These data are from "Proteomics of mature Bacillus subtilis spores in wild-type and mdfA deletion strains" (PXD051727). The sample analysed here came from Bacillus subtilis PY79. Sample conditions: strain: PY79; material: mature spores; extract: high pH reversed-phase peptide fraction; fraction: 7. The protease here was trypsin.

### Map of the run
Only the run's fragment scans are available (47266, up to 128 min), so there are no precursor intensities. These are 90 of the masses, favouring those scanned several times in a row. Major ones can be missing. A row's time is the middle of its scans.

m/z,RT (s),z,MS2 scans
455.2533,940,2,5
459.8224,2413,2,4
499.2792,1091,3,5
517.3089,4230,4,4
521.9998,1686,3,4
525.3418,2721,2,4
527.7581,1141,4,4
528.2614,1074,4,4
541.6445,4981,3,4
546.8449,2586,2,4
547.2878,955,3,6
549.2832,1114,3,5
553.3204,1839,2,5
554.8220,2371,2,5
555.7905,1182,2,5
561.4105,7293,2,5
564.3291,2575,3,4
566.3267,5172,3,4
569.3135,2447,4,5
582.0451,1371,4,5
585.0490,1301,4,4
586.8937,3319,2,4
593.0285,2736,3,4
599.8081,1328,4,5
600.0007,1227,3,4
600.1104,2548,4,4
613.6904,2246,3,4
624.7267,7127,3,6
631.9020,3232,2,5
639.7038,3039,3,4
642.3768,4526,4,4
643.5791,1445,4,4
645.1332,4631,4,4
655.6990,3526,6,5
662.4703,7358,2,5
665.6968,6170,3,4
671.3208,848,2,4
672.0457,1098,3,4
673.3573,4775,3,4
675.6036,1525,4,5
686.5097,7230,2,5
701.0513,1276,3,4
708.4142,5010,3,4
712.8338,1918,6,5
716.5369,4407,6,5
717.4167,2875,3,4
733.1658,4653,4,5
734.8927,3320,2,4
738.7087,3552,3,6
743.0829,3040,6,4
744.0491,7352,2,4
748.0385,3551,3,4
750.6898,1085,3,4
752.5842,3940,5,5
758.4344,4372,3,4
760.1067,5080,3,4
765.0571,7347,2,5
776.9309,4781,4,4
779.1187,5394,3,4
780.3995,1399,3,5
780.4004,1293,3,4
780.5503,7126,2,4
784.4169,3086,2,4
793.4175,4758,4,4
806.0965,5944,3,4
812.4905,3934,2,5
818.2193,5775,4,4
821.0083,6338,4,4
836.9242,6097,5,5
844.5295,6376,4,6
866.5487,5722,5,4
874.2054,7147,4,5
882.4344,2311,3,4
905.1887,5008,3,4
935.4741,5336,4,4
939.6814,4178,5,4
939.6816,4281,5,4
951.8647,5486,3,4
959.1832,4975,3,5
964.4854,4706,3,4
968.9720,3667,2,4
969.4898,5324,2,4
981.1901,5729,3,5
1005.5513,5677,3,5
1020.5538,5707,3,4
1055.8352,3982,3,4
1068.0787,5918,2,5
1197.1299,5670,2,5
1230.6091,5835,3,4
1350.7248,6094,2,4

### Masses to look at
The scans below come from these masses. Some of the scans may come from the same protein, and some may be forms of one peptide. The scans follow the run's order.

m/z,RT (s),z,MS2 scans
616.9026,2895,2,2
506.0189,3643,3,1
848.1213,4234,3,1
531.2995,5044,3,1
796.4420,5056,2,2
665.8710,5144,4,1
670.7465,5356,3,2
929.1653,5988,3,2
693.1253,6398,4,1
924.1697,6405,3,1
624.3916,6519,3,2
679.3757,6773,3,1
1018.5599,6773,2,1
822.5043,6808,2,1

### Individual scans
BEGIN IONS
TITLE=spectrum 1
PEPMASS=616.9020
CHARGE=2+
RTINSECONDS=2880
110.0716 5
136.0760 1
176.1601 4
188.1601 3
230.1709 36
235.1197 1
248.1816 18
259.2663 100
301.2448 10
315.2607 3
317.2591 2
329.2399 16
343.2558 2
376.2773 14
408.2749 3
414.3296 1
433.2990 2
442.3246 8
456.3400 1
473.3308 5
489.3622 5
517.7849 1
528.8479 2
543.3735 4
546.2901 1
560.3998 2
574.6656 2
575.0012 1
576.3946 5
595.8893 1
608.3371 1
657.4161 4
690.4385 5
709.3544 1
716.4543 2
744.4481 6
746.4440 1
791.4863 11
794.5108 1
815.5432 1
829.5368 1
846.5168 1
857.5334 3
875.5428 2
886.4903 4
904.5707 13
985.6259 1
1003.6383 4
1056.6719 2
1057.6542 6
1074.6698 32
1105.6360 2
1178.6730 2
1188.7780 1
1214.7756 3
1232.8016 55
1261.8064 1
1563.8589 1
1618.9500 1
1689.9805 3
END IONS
Top hit: [TMT6plex]-VITNSLK[TMT6plex]
Reliability: almost certain
From: DNA topoisomerase 4 subunit A (parC, Q45066)
Peaks accounted for: tag ion at 230.17; a1 at 301.24; b1 at 329.24; y1 at 376.28; a2 at 414.33; b2 at 442.32; y2 at 489.36; b3 at 543.37; y3 at 576.39; b4 at 657.42; y4 at 690.44; a5 at 716.45; b5 at 744.45; y5 at 791.49; a6 at 829.54; b6 at 857.53; y6 at 904.57; precursor at 1232.80

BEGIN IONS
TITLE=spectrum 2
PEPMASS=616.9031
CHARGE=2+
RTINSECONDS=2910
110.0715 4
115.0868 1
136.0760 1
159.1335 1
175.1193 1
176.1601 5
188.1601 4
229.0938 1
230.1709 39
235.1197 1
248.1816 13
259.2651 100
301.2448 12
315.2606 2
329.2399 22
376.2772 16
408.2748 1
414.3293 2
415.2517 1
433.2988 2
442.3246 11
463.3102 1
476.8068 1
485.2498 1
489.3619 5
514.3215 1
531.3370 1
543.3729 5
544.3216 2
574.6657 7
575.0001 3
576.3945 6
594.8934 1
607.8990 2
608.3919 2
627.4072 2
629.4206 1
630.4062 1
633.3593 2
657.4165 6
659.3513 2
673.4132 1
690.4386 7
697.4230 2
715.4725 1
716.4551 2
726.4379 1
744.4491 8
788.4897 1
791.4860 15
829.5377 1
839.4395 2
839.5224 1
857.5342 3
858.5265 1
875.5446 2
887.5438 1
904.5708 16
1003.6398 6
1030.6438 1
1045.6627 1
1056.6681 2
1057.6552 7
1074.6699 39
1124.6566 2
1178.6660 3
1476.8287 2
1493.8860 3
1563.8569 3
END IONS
The same precursor as scan 1. Recurring here: scan 1's b5, b6, y1, y2, y3, y4, y5 and y6.
Top hit: [TMT6plex]-VITNSLK[TMT6plex]
Reliability: almost certain
From: DNA topoisomerase 4 subunit A (parC, Q45066)
Peaks accounted for: tag ion at 230.17; a1 at 301.24; b1 at 329.24; y1 at 376.28; a2 at 414.33; b2 at 442.32; y2 at 489.36; b3 at 543.37; y3 at 576.39; precursor-H2O^2+ at 607.90; precursor-NH3^2+ at 608.39; a4 at 629.42; b4 at 657.42; y4-NH3 at 673.41; y4 at 690.44; a5 at 716.46; b5-H2O at 726.44; b5 at 744.45; y5 at 791.49; a6 at 829.54; b6-H2O at 839.52; b6 at 857.53; y6-NH3 at 887.54; y6 at 904.57

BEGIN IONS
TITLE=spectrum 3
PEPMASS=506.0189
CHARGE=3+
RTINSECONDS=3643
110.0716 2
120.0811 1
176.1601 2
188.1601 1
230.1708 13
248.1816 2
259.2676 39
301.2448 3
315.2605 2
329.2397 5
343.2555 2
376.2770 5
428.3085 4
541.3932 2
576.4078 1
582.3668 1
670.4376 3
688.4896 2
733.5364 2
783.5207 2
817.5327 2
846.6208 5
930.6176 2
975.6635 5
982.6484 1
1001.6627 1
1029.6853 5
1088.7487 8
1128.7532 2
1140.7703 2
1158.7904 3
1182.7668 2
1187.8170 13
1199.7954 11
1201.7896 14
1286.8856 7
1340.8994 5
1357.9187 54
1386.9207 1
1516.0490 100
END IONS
Top hit: [TMT6plex]-VVIELK[TMT6plex]K[TMT6plex]
Reliability: almost certain
From: DNA topoisomerase 4 subunit A (parC, Q45066)
Peaks accounted for: tag ion at 230.17; a1 at 301.24; b1 at 329.24; y1 at 376.28; b2 at 428.31; b3 at 541.39; b4 at 670.44; y2 at 733.54; b5 at 783.52; y3 at 846.62; y4 at 975.66; y5 at 1088.75; b6 at 1140.77; y6 at 1187.82; precursor at 1516.05

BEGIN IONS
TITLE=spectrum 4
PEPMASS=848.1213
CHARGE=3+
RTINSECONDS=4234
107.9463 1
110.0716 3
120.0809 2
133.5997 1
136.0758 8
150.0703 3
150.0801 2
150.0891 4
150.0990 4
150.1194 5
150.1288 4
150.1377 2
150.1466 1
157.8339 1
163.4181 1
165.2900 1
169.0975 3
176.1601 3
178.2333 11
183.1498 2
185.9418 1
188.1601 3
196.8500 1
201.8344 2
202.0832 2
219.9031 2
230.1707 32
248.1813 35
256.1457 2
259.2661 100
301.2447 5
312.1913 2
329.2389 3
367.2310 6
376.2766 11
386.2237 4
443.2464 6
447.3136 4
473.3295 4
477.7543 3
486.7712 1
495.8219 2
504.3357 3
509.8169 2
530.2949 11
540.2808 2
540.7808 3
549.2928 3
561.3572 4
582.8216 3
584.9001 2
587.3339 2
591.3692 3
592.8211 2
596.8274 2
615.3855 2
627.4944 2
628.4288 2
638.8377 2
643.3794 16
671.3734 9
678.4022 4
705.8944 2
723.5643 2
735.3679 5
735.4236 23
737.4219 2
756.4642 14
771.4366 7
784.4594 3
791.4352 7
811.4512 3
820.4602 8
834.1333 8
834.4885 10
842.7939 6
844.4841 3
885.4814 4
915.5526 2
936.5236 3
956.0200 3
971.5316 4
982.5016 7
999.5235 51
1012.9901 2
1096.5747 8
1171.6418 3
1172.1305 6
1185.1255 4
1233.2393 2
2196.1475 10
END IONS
Top hit: [TMT6plex]-HYIQNNPLTSFYVGSSQK[TMT6plex] picked at isotope +1
Reliability: almost certain
From: Putative penicillin-binding protein PbpX (pbpX, O31773)
Peaks accounted for: Imm-H at 110.07; Imm-F at 120.08; Imm-Y at 136.08; tag ion at 230.17; PLT internal at 312.19; b1 at 367.23; y1 at 376.28; b4^2+ at 386.22; b5^2+ at 443.25; y2 at 504.34; b2 at 530.29; b7-NH3^2+ at 540.28; b7-NH3^2+ isotope at 540.78; y3 at 591.37; b8-NH3^2+ at 596.83; a3 at 615.39; b3 at 643.38; y4 at 678.40; y5 at 735.42; b4 at 771.44; y6 at 834.49; b5 at 885.48; a6 at 971.53; b6-NH3 at 982.50; b6 at 999.52; b7 at 1096.57

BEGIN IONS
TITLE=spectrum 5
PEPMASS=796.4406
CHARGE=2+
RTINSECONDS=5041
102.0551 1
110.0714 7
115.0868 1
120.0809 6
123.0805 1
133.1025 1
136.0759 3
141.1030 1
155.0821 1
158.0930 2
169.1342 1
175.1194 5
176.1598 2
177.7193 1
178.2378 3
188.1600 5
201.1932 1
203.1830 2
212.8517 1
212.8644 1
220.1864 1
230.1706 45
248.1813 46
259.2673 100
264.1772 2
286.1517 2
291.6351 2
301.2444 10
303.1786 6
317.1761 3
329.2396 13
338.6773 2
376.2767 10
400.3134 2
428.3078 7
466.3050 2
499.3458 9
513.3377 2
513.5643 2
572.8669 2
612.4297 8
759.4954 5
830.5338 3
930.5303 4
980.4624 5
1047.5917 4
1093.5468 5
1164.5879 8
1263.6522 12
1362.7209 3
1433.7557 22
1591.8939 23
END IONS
Top hit: [TMT6plex]-VVALFAC[Carbamidomethyl]GLEQR
Reliability: highly likely
From: DNA topoisomerase 4 subunit A (parC, Q45066)
Peaks accounted for: Imm-E at 102.06; Imm-F at 120.08; y1-NH3 at 158.09; y1 at 175.12; tag ion at 230.17; y2-NH3 at 286.15; a1 at 301.24; y2 at 303.18; b1 at 329.24; a2 at 400.31; b2 at 428.31; b3 at 499.35; b4 at 612.43; b5 at 759.50; b6 at 830.53; y8 at 980.46; b8 at 1047.59; y9 at 1093.55; y10 at 1164.59; y11 at 1263.65; precursor at 1591.89

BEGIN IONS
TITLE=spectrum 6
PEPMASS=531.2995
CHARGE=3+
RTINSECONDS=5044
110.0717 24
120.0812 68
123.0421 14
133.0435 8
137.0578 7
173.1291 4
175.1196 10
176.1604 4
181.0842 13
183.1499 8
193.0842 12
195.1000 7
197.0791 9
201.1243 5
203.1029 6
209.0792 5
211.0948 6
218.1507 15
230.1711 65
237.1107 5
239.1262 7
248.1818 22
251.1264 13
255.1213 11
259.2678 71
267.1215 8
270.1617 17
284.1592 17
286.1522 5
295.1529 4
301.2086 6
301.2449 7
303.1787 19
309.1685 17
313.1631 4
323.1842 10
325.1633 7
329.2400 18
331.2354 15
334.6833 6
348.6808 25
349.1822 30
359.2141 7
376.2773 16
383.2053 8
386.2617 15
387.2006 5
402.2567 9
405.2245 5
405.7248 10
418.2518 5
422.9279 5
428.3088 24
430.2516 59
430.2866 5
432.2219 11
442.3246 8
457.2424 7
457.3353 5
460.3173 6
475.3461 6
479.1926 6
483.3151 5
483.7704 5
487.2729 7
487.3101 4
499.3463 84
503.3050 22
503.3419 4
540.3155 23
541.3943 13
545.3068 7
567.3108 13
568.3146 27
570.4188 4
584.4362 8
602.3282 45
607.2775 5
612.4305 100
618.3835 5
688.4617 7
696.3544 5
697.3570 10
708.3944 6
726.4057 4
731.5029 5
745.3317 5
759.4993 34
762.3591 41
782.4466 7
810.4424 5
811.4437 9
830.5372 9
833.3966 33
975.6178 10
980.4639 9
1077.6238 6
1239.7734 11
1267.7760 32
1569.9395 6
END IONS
Same neutral mass as scan 5, at another charge and at about the same time. The peaks in common include that scan's b2, b3, b4, b5, b6, y1, y2 and y8.
Top hit: [TMT6plex]-VVALFAC[Carbamidomethyl]GLEQR
Reliability: almost certain
From: DNA topoisomerase 4 subunit A (parC, Q45066)
Peaks accounted for: Imm-F at 120.08; Imm-C(cam) at 133.04; y1 at 175.12; tag ion at 230.17; y2-NH3 at 286.15; a1 at 301.24; y2 at 303.18; b1 at 329.24; b2 at 428.31; y3 at 432.22; b3 at 499.35; y4 at 545.31; a4 at 584.44; y5 at 602.33; b4 at 612.43; a5 at 731.50; y6-NH3 at 745.33; b5 at 759.50; y6 at 762.36; b6 at 830.54; y7 at 833.40; y8 at 980.46

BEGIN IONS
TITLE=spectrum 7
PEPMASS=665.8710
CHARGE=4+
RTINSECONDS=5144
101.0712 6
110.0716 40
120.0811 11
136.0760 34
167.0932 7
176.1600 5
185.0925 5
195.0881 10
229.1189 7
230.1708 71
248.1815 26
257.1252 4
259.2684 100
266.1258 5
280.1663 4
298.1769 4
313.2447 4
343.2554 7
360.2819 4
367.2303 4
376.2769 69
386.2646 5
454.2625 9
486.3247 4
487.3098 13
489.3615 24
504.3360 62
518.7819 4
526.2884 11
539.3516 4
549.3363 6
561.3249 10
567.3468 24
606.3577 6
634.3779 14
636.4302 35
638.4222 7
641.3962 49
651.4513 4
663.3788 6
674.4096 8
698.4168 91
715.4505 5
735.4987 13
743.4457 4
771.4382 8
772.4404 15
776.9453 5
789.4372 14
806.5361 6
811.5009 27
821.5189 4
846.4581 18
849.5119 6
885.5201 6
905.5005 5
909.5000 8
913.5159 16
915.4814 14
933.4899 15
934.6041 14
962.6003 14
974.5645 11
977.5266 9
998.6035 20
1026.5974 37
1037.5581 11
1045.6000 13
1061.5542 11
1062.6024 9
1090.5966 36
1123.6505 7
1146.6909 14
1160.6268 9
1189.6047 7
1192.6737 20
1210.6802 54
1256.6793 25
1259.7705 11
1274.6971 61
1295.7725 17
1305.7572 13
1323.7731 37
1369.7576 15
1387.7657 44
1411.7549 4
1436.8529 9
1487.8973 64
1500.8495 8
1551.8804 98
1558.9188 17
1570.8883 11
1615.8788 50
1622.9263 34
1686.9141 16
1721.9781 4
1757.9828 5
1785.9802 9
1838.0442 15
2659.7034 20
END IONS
Top hit: [TMT6plex]-RPM[Oxidation]LM[Oxidation]SLPSILDAYIGHQK[TMT6plex]
Reliability: almost certain
From: DNA topoisomerase 4 subunit A (parC, Q45066)
Peaks accounted for: Imm-Q at 101.07; Imm-H at 110.07; Imm-Y at 136.08; tag ion at 230.17; SLP-H2O internal at 280.17; SLP internal at 298.18; y1 at 376.28; y2-H2O at 486.32; y2-NH3 at 487.31; y2 at 504.34; PSILD internal at 526.29; y3 at 641.40; y4 at 698.42; a4 at 715.45; b4 at 743.45; y12-H2O^2+ at 776.95; y5 at 811.50; b6-CH4SO at 913.52; y6 at 974.56; b7-CH4SO at 1026.60; y7 at 1045.60; a7 at 1062.60; b7 at 1090.60; b8-CH4SO at 1123.65; y8 at 1160.63; b9-CH4SO at 1210.68; b9-H2O at 1256.68; b10-CH4SO at 1323.77; b10-H2O at 1369.76; b10 at 1387.77; b11-CH4SO at 1436.85; b11 at 1500.85; b12-CH4SO at 1551.88; y12 at 1570.89; b12 at 1615.88; b13-CH4SO at 1622.93; b13 at 1686.91; b14-CH4SO at 1785.98

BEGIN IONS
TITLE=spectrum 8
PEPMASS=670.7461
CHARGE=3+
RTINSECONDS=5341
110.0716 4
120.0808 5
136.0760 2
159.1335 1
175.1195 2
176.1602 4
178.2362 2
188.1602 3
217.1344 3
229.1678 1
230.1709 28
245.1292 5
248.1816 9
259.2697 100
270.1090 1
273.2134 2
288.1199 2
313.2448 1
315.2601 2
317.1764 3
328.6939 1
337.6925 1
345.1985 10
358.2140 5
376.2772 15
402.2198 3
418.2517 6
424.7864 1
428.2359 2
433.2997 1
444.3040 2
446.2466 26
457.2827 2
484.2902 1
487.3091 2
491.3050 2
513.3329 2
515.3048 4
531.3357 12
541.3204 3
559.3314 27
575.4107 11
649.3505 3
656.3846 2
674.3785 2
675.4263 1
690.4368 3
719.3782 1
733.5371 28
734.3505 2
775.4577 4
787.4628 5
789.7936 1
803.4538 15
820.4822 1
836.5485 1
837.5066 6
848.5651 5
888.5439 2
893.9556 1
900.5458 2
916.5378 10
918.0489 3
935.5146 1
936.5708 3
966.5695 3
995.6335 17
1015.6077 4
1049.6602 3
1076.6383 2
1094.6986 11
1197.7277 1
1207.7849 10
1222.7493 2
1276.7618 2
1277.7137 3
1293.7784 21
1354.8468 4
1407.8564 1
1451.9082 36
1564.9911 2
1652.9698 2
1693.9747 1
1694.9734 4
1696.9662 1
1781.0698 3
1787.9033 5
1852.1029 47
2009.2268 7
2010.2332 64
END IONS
Top hit: [TMT6plex]-DTIPFLVFDK[TMT6plex]K[TMT6plex]
Reliability: almost certain
From: Spore coat protein Y (cotY, Q08311)
Peaks accounted for: Imm-F at 120.08; tag ion at 230.17; b1 at 345.20; IPF internal at 358.21; y1 at 376.28; a2 at 418.25; y3^2+ at 424.79; b2-H2O at 428.24; b2 at 446.25; PFLV internal at 457.28; a3 at 531.34; b3-H2O at 541.32; b3 at 559.33; b4 at 656.38; PFLVFD internal at 719.38; y2 at 733.54; a5 at 775.46; b5 at 803.45; y3 at 848.57; a6 at 888.54; b6 at 916.54; y4 at 995.63; b7 at 1015.61; y5 at 1094.70; y6 at 1207.78; b9 at 1277.71; y7 at 1354.85; y8 at 1451.91; y9 at 1564.99; precursor at 2010.23

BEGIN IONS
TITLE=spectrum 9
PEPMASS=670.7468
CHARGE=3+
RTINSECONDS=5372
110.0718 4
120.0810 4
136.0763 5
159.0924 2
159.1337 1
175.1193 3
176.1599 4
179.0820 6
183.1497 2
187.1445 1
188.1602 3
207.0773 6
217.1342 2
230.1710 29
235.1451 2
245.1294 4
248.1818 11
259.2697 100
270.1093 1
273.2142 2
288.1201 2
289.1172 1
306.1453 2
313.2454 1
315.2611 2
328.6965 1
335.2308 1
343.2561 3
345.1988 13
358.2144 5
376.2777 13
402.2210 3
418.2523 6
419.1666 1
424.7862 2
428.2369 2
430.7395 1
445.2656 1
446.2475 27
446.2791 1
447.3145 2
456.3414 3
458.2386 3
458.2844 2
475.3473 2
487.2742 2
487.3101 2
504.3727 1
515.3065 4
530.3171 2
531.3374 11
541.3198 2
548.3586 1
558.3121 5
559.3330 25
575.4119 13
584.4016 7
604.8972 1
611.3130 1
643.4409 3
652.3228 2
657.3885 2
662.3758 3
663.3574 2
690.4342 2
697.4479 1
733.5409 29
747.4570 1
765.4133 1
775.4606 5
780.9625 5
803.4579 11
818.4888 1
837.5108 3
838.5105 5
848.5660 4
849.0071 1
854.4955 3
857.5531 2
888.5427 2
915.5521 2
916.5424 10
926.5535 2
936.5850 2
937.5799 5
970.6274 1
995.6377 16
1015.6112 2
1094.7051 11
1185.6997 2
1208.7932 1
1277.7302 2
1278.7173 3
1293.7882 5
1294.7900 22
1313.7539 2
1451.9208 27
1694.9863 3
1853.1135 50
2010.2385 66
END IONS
Same precursor as scan 8. Recurring here: that scan's b7, y1, y2, y3, y3^2+, y4, y5 and y8.
Top hit: [TMT6plex]-DTIPFLVFDK[TMT6plex]K[TMT6plex]
Reliability: almost certain
From: Spore coat protein Y (cotY, Q08311)
Peaks accounted for: Imm-F at 120.08; tag ion at 230.17; b1 at 345.20; IPF internal at 358.21; y1 at 376.28; a2 at 418.25; y3^2+ at 424.79; b2-H2O at 428.24; b2 at 446.25; a3 at 531.34; b3-H2O at 541.32; b3 at 559.33; y2 at 733.54; a5 at 775.46; b5 at 803.46; y3 at 848.57; a6 at 888.54; b6 at 916.54; y4 at 995.64; b7 at 1015.61; y5 at 1094.71; y8 at 1451.92; precursor at 2010.24

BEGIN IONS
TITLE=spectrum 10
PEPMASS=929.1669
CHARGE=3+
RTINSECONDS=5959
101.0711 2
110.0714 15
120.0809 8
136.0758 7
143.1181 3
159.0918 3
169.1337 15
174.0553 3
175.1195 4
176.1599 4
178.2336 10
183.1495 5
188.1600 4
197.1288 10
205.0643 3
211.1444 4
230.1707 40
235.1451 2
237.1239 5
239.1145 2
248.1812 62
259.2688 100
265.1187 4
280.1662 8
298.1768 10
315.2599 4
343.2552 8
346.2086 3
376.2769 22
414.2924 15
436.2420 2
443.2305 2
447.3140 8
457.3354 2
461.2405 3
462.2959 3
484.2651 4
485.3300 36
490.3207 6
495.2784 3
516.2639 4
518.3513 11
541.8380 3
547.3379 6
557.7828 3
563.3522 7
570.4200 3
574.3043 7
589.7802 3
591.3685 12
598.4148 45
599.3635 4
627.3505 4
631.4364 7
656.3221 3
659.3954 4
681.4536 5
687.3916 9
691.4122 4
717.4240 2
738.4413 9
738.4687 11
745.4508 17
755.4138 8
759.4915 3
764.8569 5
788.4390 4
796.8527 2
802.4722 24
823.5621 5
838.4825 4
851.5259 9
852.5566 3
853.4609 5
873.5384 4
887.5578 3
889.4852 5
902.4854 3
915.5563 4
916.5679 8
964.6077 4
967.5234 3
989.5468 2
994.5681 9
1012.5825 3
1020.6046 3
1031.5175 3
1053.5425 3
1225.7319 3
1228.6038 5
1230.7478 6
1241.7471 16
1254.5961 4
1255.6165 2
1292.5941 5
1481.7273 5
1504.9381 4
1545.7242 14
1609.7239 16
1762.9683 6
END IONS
Top hit: [TMT6plex]-M[Oxidation]LHQFEM[Oxidation]NTTDVLLLFTNK[TMT6plex]
Reliability: highly likely
From: DNA topoisomerase 4 subunit A (parC, Q45066)
Peaks accounted for: Imm-Q at 101.07; Imm-H at 110.07; Imm-F at 120.08; tag ion at 230.17; y1 at 376.28; b5-NH3^2+ at 443.23; a2 at 462.30; y2 at 490.32; b6^2+ at 516.26; b3-CH4SO at 563.35; b7^2+ at 589.78; y3 at 591.37; a3 at 599.36; b3 at 627.35; b4-CH4SO at 691.41; y4 at 738.44; b4 at 755.41; b11-NH3^2+ at 796.85; b5-CH4SO at 838.48; y5 at 851.53; b5 at 902.49; y6 at 964.61; b6-CH4SO at 967.52; b6 at 1031.52; b8-CH4SO at 1228.60; b8 at 1292.59; b11-CH4SO at 1545.72; b11 at 1609.72

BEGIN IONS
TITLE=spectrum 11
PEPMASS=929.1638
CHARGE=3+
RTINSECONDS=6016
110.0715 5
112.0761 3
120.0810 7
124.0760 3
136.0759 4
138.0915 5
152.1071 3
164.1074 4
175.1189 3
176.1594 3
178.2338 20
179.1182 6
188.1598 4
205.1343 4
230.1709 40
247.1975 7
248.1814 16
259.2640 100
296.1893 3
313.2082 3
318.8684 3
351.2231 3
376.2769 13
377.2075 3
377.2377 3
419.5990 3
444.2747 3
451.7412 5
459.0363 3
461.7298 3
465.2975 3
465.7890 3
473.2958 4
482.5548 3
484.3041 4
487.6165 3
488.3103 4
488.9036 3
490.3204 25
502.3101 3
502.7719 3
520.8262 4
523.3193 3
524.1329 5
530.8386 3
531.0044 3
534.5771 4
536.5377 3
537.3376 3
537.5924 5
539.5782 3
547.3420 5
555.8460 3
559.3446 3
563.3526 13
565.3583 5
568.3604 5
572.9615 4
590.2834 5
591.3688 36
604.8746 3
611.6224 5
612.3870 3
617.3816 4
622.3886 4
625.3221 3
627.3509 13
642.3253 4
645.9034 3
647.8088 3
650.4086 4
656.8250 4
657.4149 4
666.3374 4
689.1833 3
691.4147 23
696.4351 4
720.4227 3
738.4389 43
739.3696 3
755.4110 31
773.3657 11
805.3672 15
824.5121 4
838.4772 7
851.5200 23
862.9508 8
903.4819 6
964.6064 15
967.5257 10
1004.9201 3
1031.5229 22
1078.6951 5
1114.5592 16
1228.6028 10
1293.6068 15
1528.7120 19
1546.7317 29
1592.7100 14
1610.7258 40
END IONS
The same precursor as scan 10. Shared peaks include that scan's b4, b6, y1, y2, y3, y4, y5 and y6.
Top hit: [TMT6plex]-M[Oxidation]LHQFEM[Oxidation]NTTDVLLLFTNK[TMT6plex]
Reliability: almost certain
From: DNA topoisomerase 4 subunit A (parC, Q45066)
Peaks accounted for: Imm-H at 110.07; Imm-F at 120.08; tag ion at 230.17; y3^2+ at 296.19; y1 at 376.28; b1 at 377.21; b5^2+ at 451.74; y2-NH3 at 473.30; y2 at 490.32; y7-NH3^2+ at 530.84; b3-CH4SO at 563.35; y3 at 591.37; b3 at 627.35; b4-CH4SO at 691.41; y4-H2O at 720.42; y4 at 738.44; b4 at 755.41; b11^2+ at 805.37; b5-CH4SO at 838.48; y5 at 851.52; y6 at 964.61; b6-CH4SO at 967.53; b6 at 1031.52; b7-CH4SO at 1114.56; b8-CH4SO at 1228.60; b11-NH3 at 1592.71

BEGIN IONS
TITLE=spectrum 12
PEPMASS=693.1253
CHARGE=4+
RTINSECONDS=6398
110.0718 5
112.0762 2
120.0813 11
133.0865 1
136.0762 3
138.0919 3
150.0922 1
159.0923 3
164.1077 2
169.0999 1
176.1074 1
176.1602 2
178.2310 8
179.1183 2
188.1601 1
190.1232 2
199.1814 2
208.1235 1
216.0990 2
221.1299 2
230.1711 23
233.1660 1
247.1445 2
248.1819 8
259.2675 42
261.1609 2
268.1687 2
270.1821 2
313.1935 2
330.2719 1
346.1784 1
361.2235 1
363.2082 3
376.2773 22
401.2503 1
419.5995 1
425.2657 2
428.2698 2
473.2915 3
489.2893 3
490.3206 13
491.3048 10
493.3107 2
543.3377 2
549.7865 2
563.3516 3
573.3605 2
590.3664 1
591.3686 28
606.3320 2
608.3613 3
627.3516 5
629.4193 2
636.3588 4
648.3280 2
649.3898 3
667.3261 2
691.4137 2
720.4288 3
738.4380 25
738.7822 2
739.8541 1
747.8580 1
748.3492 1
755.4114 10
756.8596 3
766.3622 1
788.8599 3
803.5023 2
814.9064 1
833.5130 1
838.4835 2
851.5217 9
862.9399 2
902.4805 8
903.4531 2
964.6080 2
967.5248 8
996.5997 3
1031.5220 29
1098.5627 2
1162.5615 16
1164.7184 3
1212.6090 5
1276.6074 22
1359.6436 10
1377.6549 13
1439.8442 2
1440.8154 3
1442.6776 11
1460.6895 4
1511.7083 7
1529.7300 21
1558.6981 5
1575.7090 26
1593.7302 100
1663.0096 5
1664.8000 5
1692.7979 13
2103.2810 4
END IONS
Compared with scan 11, the neutral mass is about 16.00 Da lighter. Shared peaks include scan 11's b4, b6, y1, y2, y3, y4, y5 and y6.
Top hit: [TMT6plex]-M[Oxidation]LHQFEMNTTDVLLLFTNK[TMT6plex]
Reliability: almost certain
From: DNA topoisomerase 4 subunit A (parC, Q45066)
Peaks accounted for: Imm-H at 110.07; Imm-F at 120.08; NT internal at 216.10; tag ion at 230.17; LF-CO internal at 233.17; LF internal at 261.16; y1 at 376.28; y2-NH3 at 473.29; y2 at 490.32; b3-CH4SO at 563.35; y3-H2O at 573.36; y3 at 591.37; b3 at 627.35; b4-CH4SO at 691.41; y4-H2O at 720.43; y4 at 738.44; b10^2+ at 739.85; b4 at 755.41; b11-NH3^2+ at 788.86; y5-H2O at 833.51; b5-CH4SO at 838.48; y5 at 851.52; b5 at 902.48; b13^2+ at 903.45; y6 at 964.61; b6-CH4SO at 967.52; b6 at 1031.52; b7-CH4SO at 1098.56; b7 at 1162.56; b8-CH4SO at 1212.61; b8 at 1276.61; b9-H2O at 1359.64; b9 at 1377.65; b10-H2O at 1460.69; b11-CH4SO at 1529.73; b11-H2O at 1575.71; b11 at 1593.73; a12 at 1664.80; b12 at 1692.80

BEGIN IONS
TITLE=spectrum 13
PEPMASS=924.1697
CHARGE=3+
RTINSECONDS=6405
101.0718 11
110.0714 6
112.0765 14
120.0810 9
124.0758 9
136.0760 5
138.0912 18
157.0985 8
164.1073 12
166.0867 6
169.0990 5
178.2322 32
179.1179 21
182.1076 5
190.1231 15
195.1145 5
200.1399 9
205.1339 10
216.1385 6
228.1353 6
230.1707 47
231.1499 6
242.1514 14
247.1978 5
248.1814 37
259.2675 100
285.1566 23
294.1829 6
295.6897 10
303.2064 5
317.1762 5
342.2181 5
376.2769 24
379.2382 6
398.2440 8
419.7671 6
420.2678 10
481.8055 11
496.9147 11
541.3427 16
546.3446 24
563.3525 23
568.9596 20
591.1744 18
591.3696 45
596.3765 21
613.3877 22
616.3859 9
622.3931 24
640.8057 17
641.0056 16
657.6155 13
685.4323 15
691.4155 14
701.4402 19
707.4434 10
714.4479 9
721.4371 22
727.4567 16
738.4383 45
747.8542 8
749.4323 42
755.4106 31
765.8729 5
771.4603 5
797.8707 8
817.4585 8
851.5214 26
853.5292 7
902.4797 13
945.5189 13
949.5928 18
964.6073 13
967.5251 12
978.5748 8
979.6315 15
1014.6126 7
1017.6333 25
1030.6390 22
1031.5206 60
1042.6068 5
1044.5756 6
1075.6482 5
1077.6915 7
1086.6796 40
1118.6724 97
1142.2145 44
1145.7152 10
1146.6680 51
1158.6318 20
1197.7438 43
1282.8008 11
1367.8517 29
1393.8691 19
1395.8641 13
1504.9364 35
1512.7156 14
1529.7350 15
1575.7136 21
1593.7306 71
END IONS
Top hit: [TMT6plex]-M[Oxidation]LHQFEMNTTDVLLLFTNK[TMT6plex] picked at isotope +1
Reliability: highly likely
From: DNA topoisomerase 4 subunit A (parC, Q45066)
Peaks accounted for: Imm-Q at 101.07; Imm-H at 110.07; Imm-F at 120.08; tag ion at 230.17; y1 at 376.28; b3-CH4SO at 563.35; y3 at 591.37; b4-CH4SO at 691.42; y4 at 738.44; b4 at 755.41; y5 at 851.52; b5 at 902.48; y6 at 964.61; b6-CH4SO at 967.53; b6 at 1031.52; y7 at 1077.69; b11-CH4SO at 1529.74; b11-H2O at 1575.71; b11 at 1593.73

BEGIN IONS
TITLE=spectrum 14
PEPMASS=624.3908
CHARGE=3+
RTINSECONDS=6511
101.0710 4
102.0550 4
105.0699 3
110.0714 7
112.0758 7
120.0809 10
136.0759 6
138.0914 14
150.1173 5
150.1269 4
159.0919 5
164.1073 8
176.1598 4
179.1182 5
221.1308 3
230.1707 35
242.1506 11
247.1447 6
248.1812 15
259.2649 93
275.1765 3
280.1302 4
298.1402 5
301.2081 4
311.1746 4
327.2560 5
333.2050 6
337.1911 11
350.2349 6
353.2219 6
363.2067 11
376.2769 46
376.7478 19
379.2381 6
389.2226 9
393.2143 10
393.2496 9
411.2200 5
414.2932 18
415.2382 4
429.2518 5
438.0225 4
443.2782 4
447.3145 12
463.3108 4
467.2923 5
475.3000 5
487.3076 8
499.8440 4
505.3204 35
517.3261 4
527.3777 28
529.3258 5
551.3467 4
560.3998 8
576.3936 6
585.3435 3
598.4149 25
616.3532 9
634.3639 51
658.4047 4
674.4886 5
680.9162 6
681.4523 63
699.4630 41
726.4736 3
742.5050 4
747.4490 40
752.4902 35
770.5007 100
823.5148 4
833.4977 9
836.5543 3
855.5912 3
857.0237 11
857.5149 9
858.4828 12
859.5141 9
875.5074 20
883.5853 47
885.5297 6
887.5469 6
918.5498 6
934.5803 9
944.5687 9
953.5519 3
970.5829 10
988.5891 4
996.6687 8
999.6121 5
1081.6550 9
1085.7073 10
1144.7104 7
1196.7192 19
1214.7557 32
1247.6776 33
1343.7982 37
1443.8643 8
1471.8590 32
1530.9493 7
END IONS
Top hit: [TMT6plex]-ALIATAILQLEEK[TMT6plex]
Reliability: almost certain
From: Putative penicillin-binding protein PbpX (pbpX, O31773)
Peaks accounted for: Imm-Q at 101.07; Imm-E at 102.06; tag ion at 230.17; LQ internal at 242.15; b1 at 301.21; y1 at 376.28; b2 at 414.29; y5-H2O^2+ at 429.25; y2-H2O at 487.31; y2 at 505.32; b3 at 527.38; y7^2+ at 551.35; b4 at 598.41; y3-H2O at 616.35; y3 at 634.36; b5-H2O at 681.45; b5 at 699.46; a6 at 742.51; y4 at 747.45; b6-H2O at 752.49; b6 at 770.50; a7 at 855.59; y5-NH3 at 858.48; y5 at 875.51; b7 at 883.59; y6-H2O at 970.58; y6 at 988.59; b8 at 996.67

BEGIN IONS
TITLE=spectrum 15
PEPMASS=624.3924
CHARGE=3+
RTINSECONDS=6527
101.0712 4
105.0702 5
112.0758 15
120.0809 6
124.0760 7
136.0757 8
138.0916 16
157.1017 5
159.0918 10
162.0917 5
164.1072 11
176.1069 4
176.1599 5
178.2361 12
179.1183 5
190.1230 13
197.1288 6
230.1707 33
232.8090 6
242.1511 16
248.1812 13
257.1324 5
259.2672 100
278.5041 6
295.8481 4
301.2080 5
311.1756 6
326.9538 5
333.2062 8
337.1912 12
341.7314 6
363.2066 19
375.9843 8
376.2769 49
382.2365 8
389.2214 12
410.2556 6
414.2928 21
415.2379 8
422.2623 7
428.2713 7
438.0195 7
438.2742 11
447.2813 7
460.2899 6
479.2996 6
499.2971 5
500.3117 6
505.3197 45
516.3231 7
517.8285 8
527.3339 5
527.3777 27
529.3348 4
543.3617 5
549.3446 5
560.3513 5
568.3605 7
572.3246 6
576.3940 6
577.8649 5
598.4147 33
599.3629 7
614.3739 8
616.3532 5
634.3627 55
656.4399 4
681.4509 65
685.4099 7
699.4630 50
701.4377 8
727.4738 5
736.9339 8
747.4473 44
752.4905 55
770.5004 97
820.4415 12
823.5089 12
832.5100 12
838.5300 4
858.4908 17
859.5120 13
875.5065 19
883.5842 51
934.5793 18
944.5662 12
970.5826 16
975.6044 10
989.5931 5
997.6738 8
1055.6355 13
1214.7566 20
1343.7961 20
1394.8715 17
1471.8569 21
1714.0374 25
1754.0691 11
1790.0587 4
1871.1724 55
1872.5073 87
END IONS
Same precursor as scan 14 and at about the same time. Shared peaks include scan 14's b5, b6, b7, y1, y2, y3, y4 and y5.
Top hit: [TMT6plex]-ALIATAILQLEEK[TMT6plex]
Reliability: almost certain
From: Putative penicillin-binding protein PbpX (pbpX, O31773)
Peaks accounted for: Imm-Q at 101.07; tag ion at 230.17; LQ internal at 242.15; b1 at 301.21; y1 at 376.28; b2 at 414.29; y2 at 505.32; b3 at 527.38; b4 at 598.41; y3-H2O at 616.35; y3 at 634.36; b5-H2O at 681.45; b5 at 699.46; y4 at 747.45; b6-H2O at 752.49; b6 at 770.50; y5 at 875.51; b7 at 883.58; y6-H2O at 970.58; precursor at 1871.17

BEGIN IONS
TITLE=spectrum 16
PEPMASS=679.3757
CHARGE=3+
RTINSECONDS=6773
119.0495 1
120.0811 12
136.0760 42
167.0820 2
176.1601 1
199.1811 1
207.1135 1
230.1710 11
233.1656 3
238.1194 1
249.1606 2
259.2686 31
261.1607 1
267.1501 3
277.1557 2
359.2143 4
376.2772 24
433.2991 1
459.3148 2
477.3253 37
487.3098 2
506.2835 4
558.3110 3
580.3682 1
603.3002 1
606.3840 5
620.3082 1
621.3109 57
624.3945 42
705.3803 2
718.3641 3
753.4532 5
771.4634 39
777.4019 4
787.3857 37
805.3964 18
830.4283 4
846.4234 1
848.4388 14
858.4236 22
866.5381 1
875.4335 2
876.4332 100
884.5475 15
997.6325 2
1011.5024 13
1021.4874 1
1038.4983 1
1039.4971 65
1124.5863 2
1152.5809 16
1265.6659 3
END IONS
Top hit: [TMT6plex]-EFDPSAYLLFFTK[TMT6plex]
Reliability: almost certain
From: DNA topoisomerase 4 subunit A (parC, Q45066)
Peaks accounted for: Imm-F at 120.08; Imm-Y at 136.08; tag ion at 230.17; LF-CO internal at 233.17; YL-CO internal at 249.16; LF internal at 261.16; YL internal at 277.16; b1 at 359.21; y1 at 376.28; y2-H2O at 459.31; y2 at 477.33; b2 at 506.28; b3-H2O at 603.30; y3-H2O at 606.38; b3 at 621.31; y3 at 624.39; b4 at 718.36; y4-H2O at 753.45; y4 at 771.46; a5 at 777.40; b5-H2O at 787.39; b5 at 805.40; a6 at 848.44; b6-H2O at 858.42; y5-H2O at 866.54; b6 at 876.43; y5 at 884.55; y6 at 997.63; a7 at 1011.50; b7-H2O at 1021.49; b7 at 1039.50; a8 at 1124.59; b8 at 1152.58; b9 at 1265.67

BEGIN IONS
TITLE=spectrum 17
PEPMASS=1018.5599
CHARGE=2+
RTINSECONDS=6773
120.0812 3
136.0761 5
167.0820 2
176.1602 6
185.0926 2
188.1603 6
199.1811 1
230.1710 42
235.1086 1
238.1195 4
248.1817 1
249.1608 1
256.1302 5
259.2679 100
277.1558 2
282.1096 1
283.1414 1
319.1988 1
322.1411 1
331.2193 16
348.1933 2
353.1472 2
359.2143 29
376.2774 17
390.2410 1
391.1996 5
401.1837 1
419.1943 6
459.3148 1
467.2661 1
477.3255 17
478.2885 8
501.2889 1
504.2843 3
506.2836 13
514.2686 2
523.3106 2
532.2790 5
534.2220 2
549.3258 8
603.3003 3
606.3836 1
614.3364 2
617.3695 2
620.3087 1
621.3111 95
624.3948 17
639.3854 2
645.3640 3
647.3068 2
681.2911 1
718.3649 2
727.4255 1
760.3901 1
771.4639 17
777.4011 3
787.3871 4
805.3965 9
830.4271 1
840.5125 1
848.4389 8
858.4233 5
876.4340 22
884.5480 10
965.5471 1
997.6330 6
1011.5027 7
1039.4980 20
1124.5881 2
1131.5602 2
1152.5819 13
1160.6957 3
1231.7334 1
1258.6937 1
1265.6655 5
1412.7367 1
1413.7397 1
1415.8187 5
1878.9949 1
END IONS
Same neutral mass as scan 16, in a different charge state and at about the same time. Recurring here: that scan's b8, b9, y1, y2, y3, y4, y5 and y6.
Top hit: [TMT6plex]-EFDPSAYLLFFTK[TMT6plex]
Reliability: almost certain
From: DNA topoisomerase 4 subunit A (parC, Q45066)
Peaks accounted for: Imm-F at 120.08; Imm-Y at 136.08; PS-H2O internal at 167.08; PS internal at 185.09; tag ion at 230.17; AY internal at 235.11; PSA-H2O internal at 238.12; YL-CO internal at 249.16; PSA internal at 256.13; YL internal at 277.16; SAY internal at 322.14; a1 at 331.22; AYL internal at 348.19; b1 at 359.21; y1 at 376.28; YLL internal at 390.24; PSAY internal at 419.19; y2-H2O at 459.31; y2 at 477.33; a2 at 478.29; b2 at 506.28; PSAYL internal at 532.28; b3-H2O at 603.30; y3-H2O at 606.38; b3 at 621.31; y3 at 624.39; PSAYLL internal at 645.36; b4 at 718.36; y4 at 771.46; a5 at 777.40; b5-H2O at 787.39; b5 at 805.40; a6 at 848.44; b6-H2O at 858.42; b6 at 876.43; y5 at 884.55; y6 at 997.63; a7 at 1011.50; b7 at 1039.50; a8 at 1124.59; b8 at 1152.58; y7 at 1160.70; y8 at 1231.73; b9 at 1265.67; b10 at 1412.74; b10 isotope at 1413.74; y10 at 1415.82

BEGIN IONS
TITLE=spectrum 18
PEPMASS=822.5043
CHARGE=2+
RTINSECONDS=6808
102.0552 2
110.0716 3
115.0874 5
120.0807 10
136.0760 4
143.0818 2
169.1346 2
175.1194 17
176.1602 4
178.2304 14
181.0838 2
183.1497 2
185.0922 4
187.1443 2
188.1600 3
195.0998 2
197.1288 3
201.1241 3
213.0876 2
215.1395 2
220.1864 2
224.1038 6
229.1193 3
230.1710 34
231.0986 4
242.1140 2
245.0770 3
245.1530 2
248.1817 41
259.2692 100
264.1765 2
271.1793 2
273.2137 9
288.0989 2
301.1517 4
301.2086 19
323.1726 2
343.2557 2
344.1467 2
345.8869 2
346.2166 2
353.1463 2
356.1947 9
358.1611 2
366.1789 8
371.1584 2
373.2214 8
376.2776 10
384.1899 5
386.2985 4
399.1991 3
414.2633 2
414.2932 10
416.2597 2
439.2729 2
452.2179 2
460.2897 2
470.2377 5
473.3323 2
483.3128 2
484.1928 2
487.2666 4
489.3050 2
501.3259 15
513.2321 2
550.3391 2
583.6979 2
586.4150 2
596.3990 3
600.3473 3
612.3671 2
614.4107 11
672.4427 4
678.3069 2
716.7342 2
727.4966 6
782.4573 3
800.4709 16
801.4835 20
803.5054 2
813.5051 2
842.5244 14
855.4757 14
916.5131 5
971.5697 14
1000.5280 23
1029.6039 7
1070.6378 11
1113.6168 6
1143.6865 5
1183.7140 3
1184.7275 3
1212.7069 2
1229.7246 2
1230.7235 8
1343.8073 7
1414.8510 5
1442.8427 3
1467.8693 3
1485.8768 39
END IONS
Top hit: [TMT6plex]-ALSILDEVIATIR picked at isotope +1
Reliability: almost certain
From: DNA topoisomerase 4 subunit A (parC, Q45066)
Peaks accounted for: Imm-E at 102.06; y1 at 175.12; tag ion at 230.17; y2-NH3 at 271.18; a1 at 273.21; b1 at 301.21; DEV internal at 344.15; LDE internal at 358.16; a2 at 386.30; b2 at 414.29; y4 at 460.29; a3 at 473.33; b3-H2O at 483.31; b3 at 501.33; a4 at 586.42; b4-H2O at 596.40; b4 at 614.41; y6 at 672.44; b5 at 727.50; y7 at 801.48; b6 at 842.52; y8 at 916.51; b7 at 971.57; y9 at 1029.60; b8 at 1070.64; b9 at 1183.71; b9 isotope at 1184.73; y11 at 1229.72; y11 isotope at 1230.72

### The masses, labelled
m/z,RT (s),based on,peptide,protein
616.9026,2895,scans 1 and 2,[TMT6plex]-VITNSLK[TMT6plex],parC
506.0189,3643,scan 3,[TMT6plex]-VVIELK[TMT6plex]K[TMT6plex],parC
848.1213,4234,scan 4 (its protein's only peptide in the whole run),[TMT6plex]-HYIQNNPLTSFYVGSSQK[TMT6plex] picked at isotope +1,pbpX (rests on one peptide)
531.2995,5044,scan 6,[TMT6plex]-VVALFAC[Carbamidomethyl]GLEQR,parC
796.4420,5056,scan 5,[TMT6plex]-VVALFAC[Carbamidomethyl]GLEQR,parC
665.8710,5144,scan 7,[TMT6plex]-RPM[Oxidation]LM[Oxidation]SLPSILDAYIGHQK[TMT6plex],parC
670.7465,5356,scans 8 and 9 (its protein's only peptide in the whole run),[TMT6plex]-DTIPFLVFDK[TMT6plex]K[TMT6plex],cotY (rests on one peptide)
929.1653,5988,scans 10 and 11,[TMT6plex]-M[Oxidation]LHQFEM[Oxidation]NTTDVLLLFTNK[TMT6plex],parC
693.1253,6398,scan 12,[TMT6plex]-M[Oxidation]LHQFEMNTTDVLLLFTNK[TMT6plex],parC
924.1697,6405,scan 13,[TMT6plex]-M[Oxidation]LHQFEMNTTDVLLLFTNK[TMT6plex] picked at isotope +1,parC
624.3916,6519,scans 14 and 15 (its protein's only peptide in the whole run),[TMT6plex]-ALIATAILQLEEK[TMT6plex],pbpX (rests on one peptide)
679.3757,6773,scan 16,[TMT6plex]-EFDPSAYLLFFTK[TMT6plex],parC
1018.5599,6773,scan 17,[TMT6plex]-EFDPSAYLLFFTK[TMT6plex],parC
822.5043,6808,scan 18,[TMT6plex]-ALSILDEVIATIR picked at isotope +1,parC

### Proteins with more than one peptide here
- Scans 1, 2, 3, 5, 6, 7, 10, 11, 12, 13, 16, 17 and 18: 7 peptides of DNA topoisomerase 4 subunit A (parC, Q45066). These scans cover residues 301-307, 339-357, 384-396, 465-471, 539-557, 600-612 and 746-757 of its 806 residues.
- Scans 4, 14 and 15: 2 peptides of Putative penicillin-binding protein PbpX (pbpX, O31773). These scans cover residues 120-150 of its 391 residues.